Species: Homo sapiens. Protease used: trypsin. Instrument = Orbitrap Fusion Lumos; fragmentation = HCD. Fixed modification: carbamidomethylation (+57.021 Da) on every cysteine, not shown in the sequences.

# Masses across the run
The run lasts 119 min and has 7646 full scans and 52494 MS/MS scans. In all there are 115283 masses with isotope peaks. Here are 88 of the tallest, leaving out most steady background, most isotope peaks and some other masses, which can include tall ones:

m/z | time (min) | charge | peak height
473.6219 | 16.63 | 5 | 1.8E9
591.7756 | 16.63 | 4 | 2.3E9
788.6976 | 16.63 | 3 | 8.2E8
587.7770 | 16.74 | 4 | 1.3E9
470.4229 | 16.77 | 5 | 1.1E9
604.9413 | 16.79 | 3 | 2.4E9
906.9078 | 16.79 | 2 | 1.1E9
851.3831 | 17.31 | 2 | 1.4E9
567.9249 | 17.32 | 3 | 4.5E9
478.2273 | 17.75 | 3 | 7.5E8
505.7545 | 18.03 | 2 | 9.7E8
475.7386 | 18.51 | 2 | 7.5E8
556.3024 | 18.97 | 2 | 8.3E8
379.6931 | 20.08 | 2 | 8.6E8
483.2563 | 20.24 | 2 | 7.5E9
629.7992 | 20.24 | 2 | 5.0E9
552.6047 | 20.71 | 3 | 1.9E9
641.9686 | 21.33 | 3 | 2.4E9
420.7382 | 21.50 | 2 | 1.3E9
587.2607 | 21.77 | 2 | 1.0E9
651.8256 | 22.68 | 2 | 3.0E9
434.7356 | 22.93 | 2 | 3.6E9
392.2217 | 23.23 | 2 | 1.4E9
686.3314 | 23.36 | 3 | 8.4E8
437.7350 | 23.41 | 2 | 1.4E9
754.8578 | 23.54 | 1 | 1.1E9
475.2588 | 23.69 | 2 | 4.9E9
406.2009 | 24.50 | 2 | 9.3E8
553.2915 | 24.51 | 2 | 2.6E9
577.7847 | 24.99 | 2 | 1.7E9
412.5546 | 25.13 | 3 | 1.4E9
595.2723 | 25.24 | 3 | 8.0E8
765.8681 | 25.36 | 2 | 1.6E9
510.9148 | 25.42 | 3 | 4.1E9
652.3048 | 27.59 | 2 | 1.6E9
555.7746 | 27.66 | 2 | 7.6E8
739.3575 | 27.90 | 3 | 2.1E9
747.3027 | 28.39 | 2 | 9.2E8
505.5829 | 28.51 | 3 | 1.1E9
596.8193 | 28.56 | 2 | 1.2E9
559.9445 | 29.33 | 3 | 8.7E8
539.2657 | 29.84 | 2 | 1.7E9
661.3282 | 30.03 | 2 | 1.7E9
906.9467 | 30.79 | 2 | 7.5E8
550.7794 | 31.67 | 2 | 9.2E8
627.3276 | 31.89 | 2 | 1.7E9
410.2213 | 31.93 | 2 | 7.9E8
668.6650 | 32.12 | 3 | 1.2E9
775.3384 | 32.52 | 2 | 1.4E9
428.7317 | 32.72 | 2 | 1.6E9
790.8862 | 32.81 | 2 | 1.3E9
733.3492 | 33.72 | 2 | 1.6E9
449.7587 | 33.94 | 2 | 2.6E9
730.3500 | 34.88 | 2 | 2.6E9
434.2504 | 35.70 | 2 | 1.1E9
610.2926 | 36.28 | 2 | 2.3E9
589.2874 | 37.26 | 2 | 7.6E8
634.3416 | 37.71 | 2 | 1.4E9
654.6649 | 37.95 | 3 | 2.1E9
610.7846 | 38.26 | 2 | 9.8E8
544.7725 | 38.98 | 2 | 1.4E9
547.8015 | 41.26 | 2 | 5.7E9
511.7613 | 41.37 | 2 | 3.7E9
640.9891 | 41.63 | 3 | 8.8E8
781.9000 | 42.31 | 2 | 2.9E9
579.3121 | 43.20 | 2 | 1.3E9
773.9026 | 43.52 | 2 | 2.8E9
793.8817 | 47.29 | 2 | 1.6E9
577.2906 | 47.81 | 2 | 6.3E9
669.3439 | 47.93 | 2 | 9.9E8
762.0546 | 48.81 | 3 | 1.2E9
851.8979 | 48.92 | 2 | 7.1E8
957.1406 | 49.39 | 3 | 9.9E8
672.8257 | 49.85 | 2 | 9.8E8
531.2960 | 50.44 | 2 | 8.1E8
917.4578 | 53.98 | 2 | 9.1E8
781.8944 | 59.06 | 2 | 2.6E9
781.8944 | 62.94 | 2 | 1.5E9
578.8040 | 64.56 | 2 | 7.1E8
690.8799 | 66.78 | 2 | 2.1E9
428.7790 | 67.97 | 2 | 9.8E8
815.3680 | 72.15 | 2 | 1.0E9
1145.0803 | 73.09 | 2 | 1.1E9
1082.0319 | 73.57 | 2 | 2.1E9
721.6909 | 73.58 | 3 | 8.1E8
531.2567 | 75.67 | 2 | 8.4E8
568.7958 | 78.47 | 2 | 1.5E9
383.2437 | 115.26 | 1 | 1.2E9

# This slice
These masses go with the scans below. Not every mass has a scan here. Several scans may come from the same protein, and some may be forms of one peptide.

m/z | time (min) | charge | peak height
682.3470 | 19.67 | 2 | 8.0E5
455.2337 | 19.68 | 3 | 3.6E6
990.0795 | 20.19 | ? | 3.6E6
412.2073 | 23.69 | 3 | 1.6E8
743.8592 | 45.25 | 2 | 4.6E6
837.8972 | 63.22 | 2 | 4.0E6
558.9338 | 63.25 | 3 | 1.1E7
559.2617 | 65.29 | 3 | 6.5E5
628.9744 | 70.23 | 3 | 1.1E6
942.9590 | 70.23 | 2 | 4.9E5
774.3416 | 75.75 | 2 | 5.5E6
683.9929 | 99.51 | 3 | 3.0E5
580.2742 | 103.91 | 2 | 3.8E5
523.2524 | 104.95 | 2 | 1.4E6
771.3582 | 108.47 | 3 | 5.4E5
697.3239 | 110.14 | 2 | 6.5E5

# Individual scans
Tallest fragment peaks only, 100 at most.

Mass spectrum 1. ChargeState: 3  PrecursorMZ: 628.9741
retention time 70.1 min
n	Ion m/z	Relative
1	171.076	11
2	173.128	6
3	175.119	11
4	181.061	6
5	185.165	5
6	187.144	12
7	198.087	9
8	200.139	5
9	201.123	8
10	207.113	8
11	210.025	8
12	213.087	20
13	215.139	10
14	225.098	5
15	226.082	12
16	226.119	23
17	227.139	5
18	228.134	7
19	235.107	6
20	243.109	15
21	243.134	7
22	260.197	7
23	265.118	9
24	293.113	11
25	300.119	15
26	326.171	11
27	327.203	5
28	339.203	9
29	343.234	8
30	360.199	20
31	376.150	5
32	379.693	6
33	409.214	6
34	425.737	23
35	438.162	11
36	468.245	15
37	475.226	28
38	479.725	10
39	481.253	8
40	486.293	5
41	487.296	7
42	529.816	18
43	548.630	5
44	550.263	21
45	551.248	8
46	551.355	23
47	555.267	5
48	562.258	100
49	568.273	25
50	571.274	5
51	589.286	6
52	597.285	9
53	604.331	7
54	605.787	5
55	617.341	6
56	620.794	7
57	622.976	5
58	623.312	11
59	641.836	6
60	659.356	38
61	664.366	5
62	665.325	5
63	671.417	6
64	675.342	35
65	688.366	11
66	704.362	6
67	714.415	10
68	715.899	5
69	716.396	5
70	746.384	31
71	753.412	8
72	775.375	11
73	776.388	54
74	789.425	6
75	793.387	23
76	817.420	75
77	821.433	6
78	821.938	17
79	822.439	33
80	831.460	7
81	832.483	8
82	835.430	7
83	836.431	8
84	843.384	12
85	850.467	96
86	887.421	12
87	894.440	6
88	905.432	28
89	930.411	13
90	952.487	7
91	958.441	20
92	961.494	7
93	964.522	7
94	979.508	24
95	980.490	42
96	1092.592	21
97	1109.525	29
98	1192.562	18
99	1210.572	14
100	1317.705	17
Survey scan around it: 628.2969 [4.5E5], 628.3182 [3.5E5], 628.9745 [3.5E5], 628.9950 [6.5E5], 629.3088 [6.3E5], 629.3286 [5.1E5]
Assignment: FREIAEAYETLSDANR
Confidence: 99%
Assignments: 175.119 = y1, 360.199 = y3, 379.693 = y7-H2O++, 409.214 = b7++, 475.226 = y4, 555.267 = b9++, 562.258 = y5, 605.787 = b10++, 617.341 = b5, 622.976 = prec-H2O+++, 675.342 = y6, 746.384 = b6, 776.388 = y7, 789.425 = a7, 817.420 = b7, 887.421 = y8-H2O, 905.432 = y8, 952.487 = a8, 980.490 = b8, 1109.525 = b9, 1192.562 = b10-H2O, 1210.572 = b10
Likely co-fragmented peptide: QNPDIPQLEPSDYLKK [z=3] - 243.109 = b2, 551.355 = y4, 568.273 = b5, 665.325 = b6, 753.412 = y6, 793.387 = b7, 850.467 = y7, 979.508 = y8, 1092.592 = y9, 1317.705 = y11

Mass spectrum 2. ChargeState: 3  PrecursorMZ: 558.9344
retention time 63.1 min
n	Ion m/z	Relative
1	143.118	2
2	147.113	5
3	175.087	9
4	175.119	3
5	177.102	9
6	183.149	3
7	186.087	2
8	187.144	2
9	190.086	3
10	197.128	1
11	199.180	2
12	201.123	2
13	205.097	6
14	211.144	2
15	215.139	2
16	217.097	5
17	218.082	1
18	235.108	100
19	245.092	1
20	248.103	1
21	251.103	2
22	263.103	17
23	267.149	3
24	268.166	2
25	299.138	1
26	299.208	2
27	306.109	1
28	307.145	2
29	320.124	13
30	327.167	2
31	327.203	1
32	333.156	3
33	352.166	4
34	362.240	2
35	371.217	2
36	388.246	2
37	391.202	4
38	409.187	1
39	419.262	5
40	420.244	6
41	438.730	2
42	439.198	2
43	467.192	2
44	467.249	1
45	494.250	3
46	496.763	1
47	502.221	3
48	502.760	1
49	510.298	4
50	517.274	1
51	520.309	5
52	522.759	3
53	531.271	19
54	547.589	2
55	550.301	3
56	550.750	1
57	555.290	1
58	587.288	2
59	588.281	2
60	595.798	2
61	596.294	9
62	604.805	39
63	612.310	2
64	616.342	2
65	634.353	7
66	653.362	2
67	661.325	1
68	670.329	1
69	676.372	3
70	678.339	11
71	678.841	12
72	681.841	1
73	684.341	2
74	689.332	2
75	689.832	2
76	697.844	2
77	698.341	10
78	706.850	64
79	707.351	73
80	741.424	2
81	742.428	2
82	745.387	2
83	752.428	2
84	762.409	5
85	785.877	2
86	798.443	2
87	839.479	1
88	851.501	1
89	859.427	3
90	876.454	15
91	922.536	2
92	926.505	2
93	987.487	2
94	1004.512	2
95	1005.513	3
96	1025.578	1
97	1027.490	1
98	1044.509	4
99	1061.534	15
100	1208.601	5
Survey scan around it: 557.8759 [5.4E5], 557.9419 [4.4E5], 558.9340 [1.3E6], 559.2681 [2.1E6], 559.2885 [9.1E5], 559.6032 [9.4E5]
Assignment: DFGFFGQNQNTGSKK
Confidence: 99%
Assignments: 147.113 = y1, 177.102 = internal FG-CO, 186.087 = internal GQ, 205.097 = internal FG, 235.108 = a2, 245.092 = b2-H2O, 263.103 = b2, 320.124 = b3, 333.156 = internal FGQ, 352.166 = internal FGF, 362.240 = y3, 409.187 = internal GFFG, 419.262 = y4, 438.730 = y8++, 439.198 = a4, 467.192 = b4, 494.250 = y9-NH3++, 502.760 = y9++, 520.309 = y5, 522.759 = y10-NH3++, 531.271 = y10++, 595.798 = y11-H2O++, 596.294 = y11-NH3++, 604.805 = y11++, 616.342 = y6-H2O, 634.353 = y6, 678.339 = y12++, 678.841 = y12++ iso1, 697.844 = y13-H2O++, 698.341 = y13-NH3++, 706.850 = y13++, 707.351 = y13++ iso1, 745.387 = y7-NH3, 762.409 = y7, 859.427 = y8-NH3, 876.454 = y8, 987.487 = y9-NH3, 1004.512 = y9, 1005.513 = y9 iso1, 1044.509 = y10-NH3, 1061.534 = y10, 1208.601 = y11

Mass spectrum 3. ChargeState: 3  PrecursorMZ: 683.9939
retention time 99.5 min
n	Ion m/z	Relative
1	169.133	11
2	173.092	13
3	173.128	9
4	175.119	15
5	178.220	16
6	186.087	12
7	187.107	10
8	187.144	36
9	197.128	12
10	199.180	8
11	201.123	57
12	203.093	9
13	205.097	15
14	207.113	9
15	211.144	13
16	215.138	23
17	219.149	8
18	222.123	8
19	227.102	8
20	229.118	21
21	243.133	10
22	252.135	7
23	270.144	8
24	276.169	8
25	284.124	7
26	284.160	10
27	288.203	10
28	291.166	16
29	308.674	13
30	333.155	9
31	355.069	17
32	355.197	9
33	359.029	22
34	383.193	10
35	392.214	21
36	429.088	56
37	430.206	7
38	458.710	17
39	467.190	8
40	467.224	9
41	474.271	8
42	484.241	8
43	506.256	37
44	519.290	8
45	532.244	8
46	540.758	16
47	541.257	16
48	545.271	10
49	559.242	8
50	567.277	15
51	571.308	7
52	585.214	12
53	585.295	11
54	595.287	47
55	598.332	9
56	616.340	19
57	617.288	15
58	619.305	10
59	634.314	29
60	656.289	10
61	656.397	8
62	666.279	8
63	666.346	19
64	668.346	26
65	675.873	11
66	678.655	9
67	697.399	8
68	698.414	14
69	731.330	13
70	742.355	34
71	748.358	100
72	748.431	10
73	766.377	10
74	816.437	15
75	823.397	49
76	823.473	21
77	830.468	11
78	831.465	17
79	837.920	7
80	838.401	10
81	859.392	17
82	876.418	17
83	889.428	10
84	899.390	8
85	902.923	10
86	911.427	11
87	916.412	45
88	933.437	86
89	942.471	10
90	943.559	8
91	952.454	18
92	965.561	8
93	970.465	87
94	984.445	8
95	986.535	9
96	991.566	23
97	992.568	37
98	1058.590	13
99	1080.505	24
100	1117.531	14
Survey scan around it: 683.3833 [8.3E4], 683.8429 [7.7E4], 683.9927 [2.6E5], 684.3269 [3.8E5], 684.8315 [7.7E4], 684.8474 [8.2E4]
Assignment: DLFKDFGFFGQNQNTGSK
Confidence: 99%
Assignments: 186.087 = internal GQ, 201.123 = a2, 205.097 = internal FG, 229.118 = b2, 276.169 = internal FK, 291.166 = y3, 333.155 = internal FGQ, 392.214 = y4, 458.710 = y9-NH3++, 467.190 = internal DFGF, 467.224 = y9++, 506.256 = y5, 532.244 = y10-NH3++, 540.758 = y10++, 541.257 = y10++ iso1, 617.288 = y6-NH3, 619.305 = b5, 634.314 = y6, 731.330 = y7-NH3, 748.358 = y7, 766.377 = b6, 823.397 = b7, 859.392 = y8-NH3, 876.418 = y8, 902.923 = y16-NH3++, 911.427 = y16++, 916.412 = y9-NH3, 933.437 = y9, 942.471 = a8, 952.454 = b8-H2O, 970.465 = b8, 1080.505 = y10, 1117.531 = b9

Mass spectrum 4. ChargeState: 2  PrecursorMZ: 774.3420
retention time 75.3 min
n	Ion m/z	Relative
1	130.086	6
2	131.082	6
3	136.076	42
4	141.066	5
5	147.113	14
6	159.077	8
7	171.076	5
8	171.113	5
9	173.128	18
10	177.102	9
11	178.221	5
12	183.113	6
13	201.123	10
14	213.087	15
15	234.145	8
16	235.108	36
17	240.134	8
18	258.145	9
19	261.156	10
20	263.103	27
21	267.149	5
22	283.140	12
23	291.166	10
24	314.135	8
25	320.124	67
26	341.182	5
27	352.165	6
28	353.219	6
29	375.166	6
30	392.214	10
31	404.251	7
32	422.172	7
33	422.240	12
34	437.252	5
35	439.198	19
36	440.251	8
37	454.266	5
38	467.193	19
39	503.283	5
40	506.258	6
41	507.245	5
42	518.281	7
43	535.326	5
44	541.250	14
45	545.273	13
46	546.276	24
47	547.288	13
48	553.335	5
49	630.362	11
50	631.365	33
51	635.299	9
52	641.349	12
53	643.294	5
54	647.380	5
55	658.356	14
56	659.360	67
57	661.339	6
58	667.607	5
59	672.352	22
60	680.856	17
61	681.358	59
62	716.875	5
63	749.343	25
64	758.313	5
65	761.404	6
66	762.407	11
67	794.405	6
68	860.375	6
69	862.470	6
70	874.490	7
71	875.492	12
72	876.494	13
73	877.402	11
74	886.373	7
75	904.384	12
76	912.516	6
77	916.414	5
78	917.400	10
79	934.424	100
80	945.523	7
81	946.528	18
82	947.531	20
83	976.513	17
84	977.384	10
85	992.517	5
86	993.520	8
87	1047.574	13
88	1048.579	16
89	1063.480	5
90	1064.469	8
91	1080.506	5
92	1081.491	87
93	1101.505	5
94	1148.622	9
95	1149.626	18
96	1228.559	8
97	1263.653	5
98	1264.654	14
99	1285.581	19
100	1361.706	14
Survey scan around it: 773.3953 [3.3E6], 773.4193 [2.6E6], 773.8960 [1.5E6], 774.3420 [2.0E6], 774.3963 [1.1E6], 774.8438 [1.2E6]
Relative to scan 2, this peptide measures about 127.11 Da lighter. Shared peaks include scan 2's b2, b3, b4 and y1. Moved by the same mass: that scan's y7 to 635.299 (y6 here), y8 to 749.343 (y7 here), y9 to 877.402 (y8 here), y10 to 934.424 (y9 here), y11 to 1081.491 (y10 here).
Assignment: DFGFFGQNQ[Deamidated]NTGSK
Confidence: 60%
Competing matches: DFGFFGQNQN[Deamidated]TGSK [35%]
Assignments (first sequence): 130.086 = y1-NH3, 147.113 = y1, 234.145 = y2, 235.108 = a2, 263.103 = b2, 291.166 = y3, 320.124 = b3, 352.165 = internal FGF, 392.214 = y4, 439.198 = a4, 467.193 = b4, 506.258 = y5, 541.250 = y10++, 635.299 = y6, 643.294 = y12++, 749.343 = y7, 860.375 = y8-NH3, 877.402 = y8, 916.414 = y9-H2O, 917.400 = y9-NH3, 934.424 = y9, 1063.480 = y10-H2O, 1064.469 = y10-NH3, 1081.491 = y10, 1228.559 = y11, 1285.581 = y12

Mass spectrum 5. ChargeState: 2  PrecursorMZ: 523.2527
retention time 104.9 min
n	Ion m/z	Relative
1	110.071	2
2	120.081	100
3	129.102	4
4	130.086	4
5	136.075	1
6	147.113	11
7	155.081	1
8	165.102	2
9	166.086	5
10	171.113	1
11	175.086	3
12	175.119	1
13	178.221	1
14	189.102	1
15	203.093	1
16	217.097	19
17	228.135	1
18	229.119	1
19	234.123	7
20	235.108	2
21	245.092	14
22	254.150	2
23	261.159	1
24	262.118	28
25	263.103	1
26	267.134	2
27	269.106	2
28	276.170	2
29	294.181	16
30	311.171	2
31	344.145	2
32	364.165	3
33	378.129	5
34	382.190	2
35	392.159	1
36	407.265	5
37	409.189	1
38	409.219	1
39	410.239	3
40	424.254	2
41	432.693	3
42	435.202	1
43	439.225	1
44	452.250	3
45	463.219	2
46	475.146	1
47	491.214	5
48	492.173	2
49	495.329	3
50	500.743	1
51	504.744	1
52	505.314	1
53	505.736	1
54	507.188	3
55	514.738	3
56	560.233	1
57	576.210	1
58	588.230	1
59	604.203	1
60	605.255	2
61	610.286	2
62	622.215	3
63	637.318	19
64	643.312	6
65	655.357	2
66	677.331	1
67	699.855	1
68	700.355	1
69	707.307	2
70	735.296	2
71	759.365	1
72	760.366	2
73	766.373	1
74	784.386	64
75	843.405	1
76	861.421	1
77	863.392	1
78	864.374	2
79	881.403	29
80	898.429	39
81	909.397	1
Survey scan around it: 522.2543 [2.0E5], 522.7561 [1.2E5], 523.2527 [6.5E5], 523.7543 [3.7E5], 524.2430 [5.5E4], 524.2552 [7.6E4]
Assignment: FNFDDLFK
Confidence: 99%
Assignments: 120.081 = Imm-F, 129.102 = y1-H2O, 130.086 = y1-NH3, 147.113 = y1, 229.119 = internal DL, 234.123 = a2, 235.108 = internal FD-CO, 245.092 = b2-NH3, 261.159 = internal LF, 262.118 = b2, 263.103 = internal FD, 276.170 = y2-H2O, 294.181 = y2, 344.145 = internal DDL, 378.129 = internal FDD, 392.159 = b3-NH3, 407.265 = y3, 409.189 = b3, 491.214 = internal FDDL, 492.173 = internal NFDD, 507.188 = b4-NH3, 514.738 = prec-NH3++, 622.215 = b5-NH3, 637.318 = y5, 735.296 = b6-NH3, 766.373 = y6-H2O, 784.386 = y6, 881.403 = y7-NH3, 898.429 = y7

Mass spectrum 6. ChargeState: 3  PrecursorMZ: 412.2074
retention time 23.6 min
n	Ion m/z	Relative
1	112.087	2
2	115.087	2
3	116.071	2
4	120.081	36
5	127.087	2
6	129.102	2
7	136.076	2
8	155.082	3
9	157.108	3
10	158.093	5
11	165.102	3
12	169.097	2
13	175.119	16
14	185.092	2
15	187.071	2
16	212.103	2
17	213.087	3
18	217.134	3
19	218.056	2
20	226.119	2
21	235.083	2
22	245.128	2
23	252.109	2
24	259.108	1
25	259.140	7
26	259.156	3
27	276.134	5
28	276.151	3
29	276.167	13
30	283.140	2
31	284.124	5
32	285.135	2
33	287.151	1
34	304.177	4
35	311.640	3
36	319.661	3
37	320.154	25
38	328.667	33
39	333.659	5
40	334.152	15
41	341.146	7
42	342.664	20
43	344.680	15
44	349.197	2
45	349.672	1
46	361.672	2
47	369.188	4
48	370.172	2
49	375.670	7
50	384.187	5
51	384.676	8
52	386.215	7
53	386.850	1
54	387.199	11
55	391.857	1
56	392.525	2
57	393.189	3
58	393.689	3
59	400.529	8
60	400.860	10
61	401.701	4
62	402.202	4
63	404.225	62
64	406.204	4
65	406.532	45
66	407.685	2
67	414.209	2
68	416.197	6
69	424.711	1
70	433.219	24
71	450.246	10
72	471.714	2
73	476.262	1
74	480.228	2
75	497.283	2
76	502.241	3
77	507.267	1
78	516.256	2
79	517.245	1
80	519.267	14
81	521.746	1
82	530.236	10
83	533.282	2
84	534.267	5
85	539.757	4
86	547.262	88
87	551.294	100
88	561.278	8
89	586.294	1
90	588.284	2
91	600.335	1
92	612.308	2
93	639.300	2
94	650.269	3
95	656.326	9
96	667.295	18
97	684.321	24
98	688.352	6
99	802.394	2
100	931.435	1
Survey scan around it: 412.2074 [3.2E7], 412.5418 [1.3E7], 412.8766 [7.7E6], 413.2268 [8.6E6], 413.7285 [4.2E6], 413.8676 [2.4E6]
Assignment: RFENHFQTR
Confidence: 99%
Assignments: 112.087 = Imm-R-NH3, 120.081 = Imm-F, 157.108 = y1-H2O, 158.093 = y1-NH3, 175.119 = y1, 252.109 = internal NH, 259.140 = y2-NH3, 276.134 = internal FQ, 276.151 = y4++, 276.167 = y2, 285.135 = internal HF, 287.151 = b2-NH3, 304.177 = b2, 333.659 = b5-H2O++, 334.152 = b5-NH3++, 342.664 = b5++, 344.680 = y5++, 386.215 = y3-H2O, 387.199 = y3-NH3, 393.189 = y6-NH3++, 401.701 = y6++, 404.225 = y3, 406.204 = prec-H2O+++, 406.532 = prec-NH3+++, 407.685 = b6-NH3++, 416.197 = b6++, 433.219 = b3, 471.714 = b7-NH3++, 480.228 = b7++, 519.267 = a4, 521.746 = b8-H2O++, 530.236 = b4-NH3, 533.282 = y4-H2O, 534.267 = y4-NH3, 539.757 = y8++, 547.262 = b4, 551.294 = y4, 656.326 = a5, 667.295 = b5-NH3, 684.321 = b5, 688.352 = y5, 802.394 = y6, 931.435 = y7

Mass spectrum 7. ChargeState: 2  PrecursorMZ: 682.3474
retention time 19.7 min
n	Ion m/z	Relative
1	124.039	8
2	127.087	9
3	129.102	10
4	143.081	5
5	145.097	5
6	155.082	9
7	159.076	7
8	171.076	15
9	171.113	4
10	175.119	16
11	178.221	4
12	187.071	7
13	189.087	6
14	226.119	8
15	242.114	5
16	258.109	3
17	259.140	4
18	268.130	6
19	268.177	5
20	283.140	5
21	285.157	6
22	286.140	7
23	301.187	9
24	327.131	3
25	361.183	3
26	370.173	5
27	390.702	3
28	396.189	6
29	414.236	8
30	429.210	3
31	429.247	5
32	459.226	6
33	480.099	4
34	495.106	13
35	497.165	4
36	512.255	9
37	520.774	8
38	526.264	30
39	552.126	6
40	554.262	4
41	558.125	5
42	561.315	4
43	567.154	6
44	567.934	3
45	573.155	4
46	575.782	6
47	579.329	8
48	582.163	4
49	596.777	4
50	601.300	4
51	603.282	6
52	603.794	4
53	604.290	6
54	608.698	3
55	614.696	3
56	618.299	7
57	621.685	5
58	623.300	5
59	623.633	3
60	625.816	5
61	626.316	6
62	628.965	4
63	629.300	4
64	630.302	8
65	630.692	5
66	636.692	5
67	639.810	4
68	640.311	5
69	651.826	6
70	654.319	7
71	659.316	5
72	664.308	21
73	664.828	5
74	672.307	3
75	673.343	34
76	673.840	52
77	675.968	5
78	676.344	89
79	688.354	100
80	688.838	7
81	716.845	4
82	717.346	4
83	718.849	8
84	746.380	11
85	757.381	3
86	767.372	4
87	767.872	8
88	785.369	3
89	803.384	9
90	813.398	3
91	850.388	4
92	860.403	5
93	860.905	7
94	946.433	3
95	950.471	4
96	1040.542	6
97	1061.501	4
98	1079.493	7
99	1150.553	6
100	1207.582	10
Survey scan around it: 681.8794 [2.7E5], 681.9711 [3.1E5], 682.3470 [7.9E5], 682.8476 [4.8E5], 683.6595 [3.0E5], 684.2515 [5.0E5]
Relative to scan 6, this peptide measures about 129.08 Da heavier. Recurring here: scan 6's y1 and y5. Moved by the same mass: scan 6's b4 to 676.344 (b5 here), b5 to 813.398 (b6 here).
Assignment: KRFEN[Deamidated]HFQTR
Confidence: 99%
Assignments: 175.119 = y1, 259.140 = y2-NH3, 268.177 = b2-NH3, 561.315 = b4, 618.299 = y9++, 659.316 = b5-NH3, 673.343 = prec-H2O++, 673.840 = prec-NH3++, 676.344 = b5, 688.354 = y5, 785.369 = y6-H2O, 803.384 = y6, 813.398 = b6, 1079.493 = y8

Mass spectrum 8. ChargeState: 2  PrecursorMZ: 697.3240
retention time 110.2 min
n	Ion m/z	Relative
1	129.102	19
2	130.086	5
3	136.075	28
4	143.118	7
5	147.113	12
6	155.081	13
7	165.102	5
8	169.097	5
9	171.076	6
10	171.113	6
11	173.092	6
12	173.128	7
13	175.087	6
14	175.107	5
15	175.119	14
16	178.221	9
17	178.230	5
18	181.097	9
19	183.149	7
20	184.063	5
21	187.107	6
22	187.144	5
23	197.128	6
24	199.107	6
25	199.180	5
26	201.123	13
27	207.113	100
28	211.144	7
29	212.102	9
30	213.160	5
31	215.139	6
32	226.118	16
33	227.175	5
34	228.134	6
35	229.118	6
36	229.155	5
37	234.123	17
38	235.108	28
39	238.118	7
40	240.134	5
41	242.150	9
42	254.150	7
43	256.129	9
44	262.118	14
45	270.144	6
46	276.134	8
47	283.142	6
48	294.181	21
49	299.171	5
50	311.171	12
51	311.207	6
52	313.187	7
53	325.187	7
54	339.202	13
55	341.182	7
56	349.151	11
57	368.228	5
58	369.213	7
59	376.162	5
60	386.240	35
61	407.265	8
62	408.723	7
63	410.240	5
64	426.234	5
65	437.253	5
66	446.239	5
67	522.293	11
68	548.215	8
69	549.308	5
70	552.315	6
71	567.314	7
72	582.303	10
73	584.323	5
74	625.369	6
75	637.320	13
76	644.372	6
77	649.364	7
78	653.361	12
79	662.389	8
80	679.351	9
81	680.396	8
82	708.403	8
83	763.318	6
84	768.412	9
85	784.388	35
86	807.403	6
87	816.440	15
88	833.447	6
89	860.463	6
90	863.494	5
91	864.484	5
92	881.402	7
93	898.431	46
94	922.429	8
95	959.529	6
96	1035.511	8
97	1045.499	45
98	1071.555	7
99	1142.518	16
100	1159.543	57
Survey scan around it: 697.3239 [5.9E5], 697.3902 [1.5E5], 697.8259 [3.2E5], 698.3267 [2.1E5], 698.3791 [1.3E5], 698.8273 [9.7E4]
Relative to scan 5, the neutral mass is about 348.14 Da heavier. Recurring here: that scan's y1, y2, y3, y5, y6 and y7.
Assignment: SFNFNFDDLFK
Confidence: 99%
Assignments: 129.102 = y1-H2O, 130.086 = y1-NH3, 147.113 = y1, 207.113 = a2, 235.108 = b2, 294.181 = y2, 349.151 = b3, 376.162 = internal NFN, 407.265 = y3, 522.293 = y4, 637.320 = y5, 784.388 = y6, 881.402 = y7-NH3, 898.431 = y7, 1045.499 = y8, 1142.518 = y9-NH3, 1159.543 = y9

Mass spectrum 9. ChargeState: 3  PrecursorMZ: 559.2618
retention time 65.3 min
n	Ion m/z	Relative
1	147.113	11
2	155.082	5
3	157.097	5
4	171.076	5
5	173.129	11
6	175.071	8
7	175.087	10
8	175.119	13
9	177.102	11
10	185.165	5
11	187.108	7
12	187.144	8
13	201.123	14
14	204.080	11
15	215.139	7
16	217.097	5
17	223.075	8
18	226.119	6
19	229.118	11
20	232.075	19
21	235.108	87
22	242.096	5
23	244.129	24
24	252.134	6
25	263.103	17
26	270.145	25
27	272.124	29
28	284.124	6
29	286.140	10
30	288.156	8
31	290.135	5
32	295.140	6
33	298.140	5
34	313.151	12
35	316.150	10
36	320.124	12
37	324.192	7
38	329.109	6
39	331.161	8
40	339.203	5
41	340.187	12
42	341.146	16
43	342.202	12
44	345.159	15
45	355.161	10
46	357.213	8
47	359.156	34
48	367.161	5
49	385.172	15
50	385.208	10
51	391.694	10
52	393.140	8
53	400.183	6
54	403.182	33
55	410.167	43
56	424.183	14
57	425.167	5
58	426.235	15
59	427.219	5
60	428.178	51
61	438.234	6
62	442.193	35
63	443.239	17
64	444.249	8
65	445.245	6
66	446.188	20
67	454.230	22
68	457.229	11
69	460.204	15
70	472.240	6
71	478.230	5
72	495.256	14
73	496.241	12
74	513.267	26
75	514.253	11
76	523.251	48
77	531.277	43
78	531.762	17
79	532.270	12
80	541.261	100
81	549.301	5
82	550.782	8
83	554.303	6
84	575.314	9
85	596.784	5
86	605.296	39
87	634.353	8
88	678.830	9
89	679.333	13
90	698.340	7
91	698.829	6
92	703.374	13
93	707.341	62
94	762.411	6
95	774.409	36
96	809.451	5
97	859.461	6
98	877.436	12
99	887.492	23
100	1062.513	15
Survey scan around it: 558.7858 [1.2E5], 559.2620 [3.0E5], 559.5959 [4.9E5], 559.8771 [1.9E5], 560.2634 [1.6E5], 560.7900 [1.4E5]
Relative to scan 2, this peptide measures about 0.98 Da heavier. The peaks in common include that scan's b2, b3, y1, y6 and y7. Moved by the same mass, divided by the ion's charge: that scan's y8 to 877.436, y10 to 1062.513, y10++ to 531.762, y11++ to 605.296, y12++ to 678.830.
Assignment: DFGFFGQN[Deamidated]QNTGSKK
Confidence: 90%
Assignments: 147.113 = y1, 235.108 = a2, 263.103 = b2, 320.124 = b3, 523.251 = y10-NH3++, 531.762 = y10++, 596.784 = y11-NH3++, 605.296 = y11++, 634.353 = y6, 678.830 = y12++, 679.333 = y12++ iso1, 698.340 = y13-H2O++, 698.829 = y13-NH3++, 707.341 = y13++, 762.411 = y7, 877.436 = y8, 1062.513 = y10

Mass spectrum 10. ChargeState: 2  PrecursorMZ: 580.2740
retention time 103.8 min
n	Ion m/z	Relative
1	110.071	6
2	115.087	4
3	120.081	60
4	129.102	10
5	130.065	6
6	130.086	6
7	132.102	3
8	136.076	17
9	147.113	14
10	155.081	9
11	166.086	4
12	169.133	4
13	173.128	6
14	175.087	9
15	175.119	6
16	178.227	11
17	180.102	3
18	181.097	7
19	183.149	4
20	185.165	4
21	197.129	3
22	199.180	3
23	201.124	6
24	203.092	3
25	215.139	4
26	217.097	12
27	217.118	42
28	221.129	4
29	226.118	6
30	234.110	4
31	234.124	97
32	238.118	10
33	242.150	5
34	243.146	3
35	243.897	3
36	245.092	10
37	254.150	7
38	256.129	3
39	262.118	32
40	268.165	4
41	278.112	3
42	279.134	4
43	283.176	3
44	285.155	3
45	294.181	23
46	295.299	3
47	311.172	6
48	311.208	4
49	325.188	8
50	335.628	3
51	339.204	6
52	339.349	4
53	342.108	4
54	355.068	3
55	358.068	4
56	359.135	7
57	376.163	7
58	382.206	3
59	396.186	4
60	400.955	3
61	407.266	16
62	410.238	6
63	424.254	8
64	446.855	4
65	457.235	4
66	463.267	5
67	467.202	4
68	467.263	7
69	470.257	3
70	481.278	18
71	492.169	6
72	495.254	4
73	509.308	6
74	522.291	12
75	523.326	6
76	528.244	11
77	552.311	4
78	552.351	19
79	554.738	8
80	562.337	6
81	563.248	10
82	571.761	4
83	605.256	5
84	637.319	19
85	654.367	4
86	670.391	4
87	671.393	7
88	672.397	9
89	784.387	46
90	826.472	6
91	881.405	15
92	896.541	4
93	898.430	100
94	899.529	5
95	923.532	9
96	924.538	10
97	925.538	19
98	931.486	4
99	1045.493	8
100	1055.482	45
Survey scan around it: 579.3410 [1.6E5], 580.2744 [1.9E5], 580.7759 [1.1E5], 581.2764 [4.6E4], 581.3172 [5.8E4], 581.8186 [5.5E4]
Relative to scan 5, this peptide measures about 114.04 Da heavier. Recurring here: scan 5's y1, y2, y3, y5, y6 and y7. Shifted by that mass: scan 5's b2 to 376.163 (b3 here).
Assignment: NFNFDDLFK
Confidence: 99%
Assignments: 120.081 = Imm-F, 129.102 = y1-H2O, 130.086 = y1-NH3, 147.113 = y1, 234.124 = a2, 245.092 = b2-NH3, 262.118 = b2, 294.181 = y2, 359.135 = b3-NH3, 376.163 = b3, 407.266 = y3, 492.169 = internal NFDD, 522.291 = y4, 571.761 = prec-NH3++, 637.319 = y5, 784.387 = y6, 881.405 = y7-NH3, 898.430 = y7, 1045.493 = y8

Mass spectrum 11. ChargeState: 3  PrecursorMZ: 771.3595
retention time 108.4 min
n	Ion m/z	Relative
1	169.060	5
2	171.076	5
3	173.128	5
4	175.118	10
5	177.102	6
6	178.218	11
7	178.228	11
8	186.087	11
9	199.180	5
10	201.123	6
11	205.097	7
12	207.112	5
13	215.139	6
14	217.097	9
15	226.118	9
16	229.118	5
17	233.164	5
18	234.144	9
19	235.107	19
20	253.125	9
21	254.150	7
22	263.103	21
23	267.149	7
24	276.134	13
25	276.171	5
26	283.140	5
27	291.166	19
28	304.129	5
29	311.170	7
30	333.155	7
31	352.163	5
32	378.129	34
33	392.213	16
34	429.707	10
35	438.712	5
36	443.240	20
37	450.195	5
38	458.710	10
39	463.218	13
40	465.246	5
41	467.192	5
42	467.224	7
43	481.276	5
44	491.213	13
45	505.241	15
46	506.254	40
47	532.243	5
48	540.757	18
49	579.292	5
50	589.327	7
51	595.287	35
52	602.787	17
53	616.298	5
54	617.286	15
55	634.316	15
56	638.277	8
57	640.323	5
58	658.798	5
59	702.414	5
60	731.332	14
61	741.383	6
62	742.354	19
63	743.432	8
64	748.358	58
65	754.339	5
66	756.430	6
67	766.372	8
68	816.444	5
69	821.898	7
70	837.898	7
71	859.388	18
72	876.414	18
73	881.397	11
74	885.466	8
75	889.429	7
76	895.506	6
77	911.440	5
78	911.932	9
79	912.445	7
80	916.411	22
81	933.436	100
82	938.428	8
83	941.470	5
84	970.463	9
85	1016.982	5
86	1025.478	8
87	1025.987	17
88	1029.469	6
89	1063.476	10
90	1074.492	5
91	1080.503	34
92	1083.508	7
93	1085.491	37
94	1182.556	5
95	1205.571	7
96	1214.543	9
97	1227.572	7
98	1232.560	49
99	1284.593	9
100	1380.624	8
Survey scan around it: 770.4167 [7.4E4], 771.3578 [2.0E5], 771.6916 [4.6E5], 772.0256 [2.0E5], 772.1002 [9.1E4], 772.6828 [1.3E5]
Compared with scan 3, this peptide measures about 262.10 Da heavier. The peaks in common include scan 3's y6, y7, y8, y9, y9++, y10, y10++ and y16++. Shifted by that mass: scan 3's b2 to 491.213 (b4 here), b5 to 881.397 (b7 here), b7 to 1085.491 (b9 here), b8 to 1232.560 (b10 here).
Assignment: FDDLFKDFGFFGQNQNTGSK
Confidence: 99%
Assignments: 177.102 = internal FG-CO, 186.087 = internal GQ, 201.123 = internal DL-CO, 205.097 = internal FG, 229.118 = internal DL, 234.144 = y2, 235.107 = a2, 263.103 = b2, 276.171 = internal FK, 291.166 = y3, 333.155 = internal FGQ, 352.163 = internal FGF, 378.129 = b3, 392.213 = y4, 429.707 = y8-H2O++, 438.712 = y8++, 458.710 = y9-NH3++, 463.218 = a4, 467.192 = internal DFGF, 467.224 = y9++, 491.213 = b4, 506.254 = y5, 532.243 = y10-NH3++, 540.757 = y10++, 616.298 = y6-H2O, 617.286 = y6-NH3, 634.316 = y6, 638.277 = b5, 731.332 = y7-NH3, 748.358 = y7, 766.372 = b6, 837.898 = y15++, 859.388 = y8-NH3, 876.414 = y8, 881.397 = b7, 911.440 = y16++, 916.411 = y9-NH3, 933.436 = y9, 1016.982 = y18-NH3++, 1025.478 = y18++, 1025.987 = y18++ iso1, 1063.476 = y10-NH3, 1080.503 = y10, 1085.491 = b9, 1214.543 = b10-H2O, 1227.572 = y11, 1232.560 = b10, 1284.593 = y12

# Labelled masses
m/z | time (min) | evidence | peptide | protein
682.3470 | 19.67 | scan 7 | KRFEN[Deamidated]HFQTR | DNAJB9
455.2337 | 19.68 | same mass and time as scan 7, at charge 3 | KRFEN[Deamidated]HFQTR | DNAJB9
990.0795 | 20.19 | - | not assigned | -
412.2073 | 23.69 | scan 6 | RFENHFQTR | DNAJB9
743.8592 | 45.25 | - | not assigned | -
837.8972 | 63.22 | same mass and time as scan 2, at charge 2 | DFGFFGQNQNTGSKK | DNAJB9
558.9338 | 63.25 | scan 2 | DFGFFGQNQNTGSKK | DNAJB9
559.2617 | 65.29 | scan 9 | DFGFFGQN[Deamidated]QNTGSKK | DNAJB9
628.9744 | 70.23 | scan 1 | FREIAEAYETLSDANR | DNAJB9
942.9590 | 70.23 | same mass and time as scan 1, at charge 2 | FREIAEAYETLSDANR | DNAJB9
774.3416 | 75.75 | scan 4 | DFGFFGQNQ[Deamidated]NTGSK (site uncertain) | DNAJB9
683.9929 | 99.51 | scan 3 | DLFKDFGFFGQNQNTGSK | DNAJB9
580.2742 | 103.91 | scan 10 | NFNFDDLFK | DNAJB9
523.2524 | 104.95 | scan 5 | FNFDDLFK | DNAJB9
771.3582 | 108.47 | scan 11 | FDDLFKDFGFFGQNQNTGSK | DNAJB9
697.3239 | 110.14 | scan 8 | SFNFNFDDLFK | DNAJB9

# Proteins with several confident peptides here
- Scans 1, 2, 3, 4, 5, 6, 7, 8, 9, 10 and 11: 10 peptides of DnaJ homolog subfamily B member 9 (DNAJB9, Q9UBS3). These scans cover residues 67-82 and 110-144 of its 223 residues.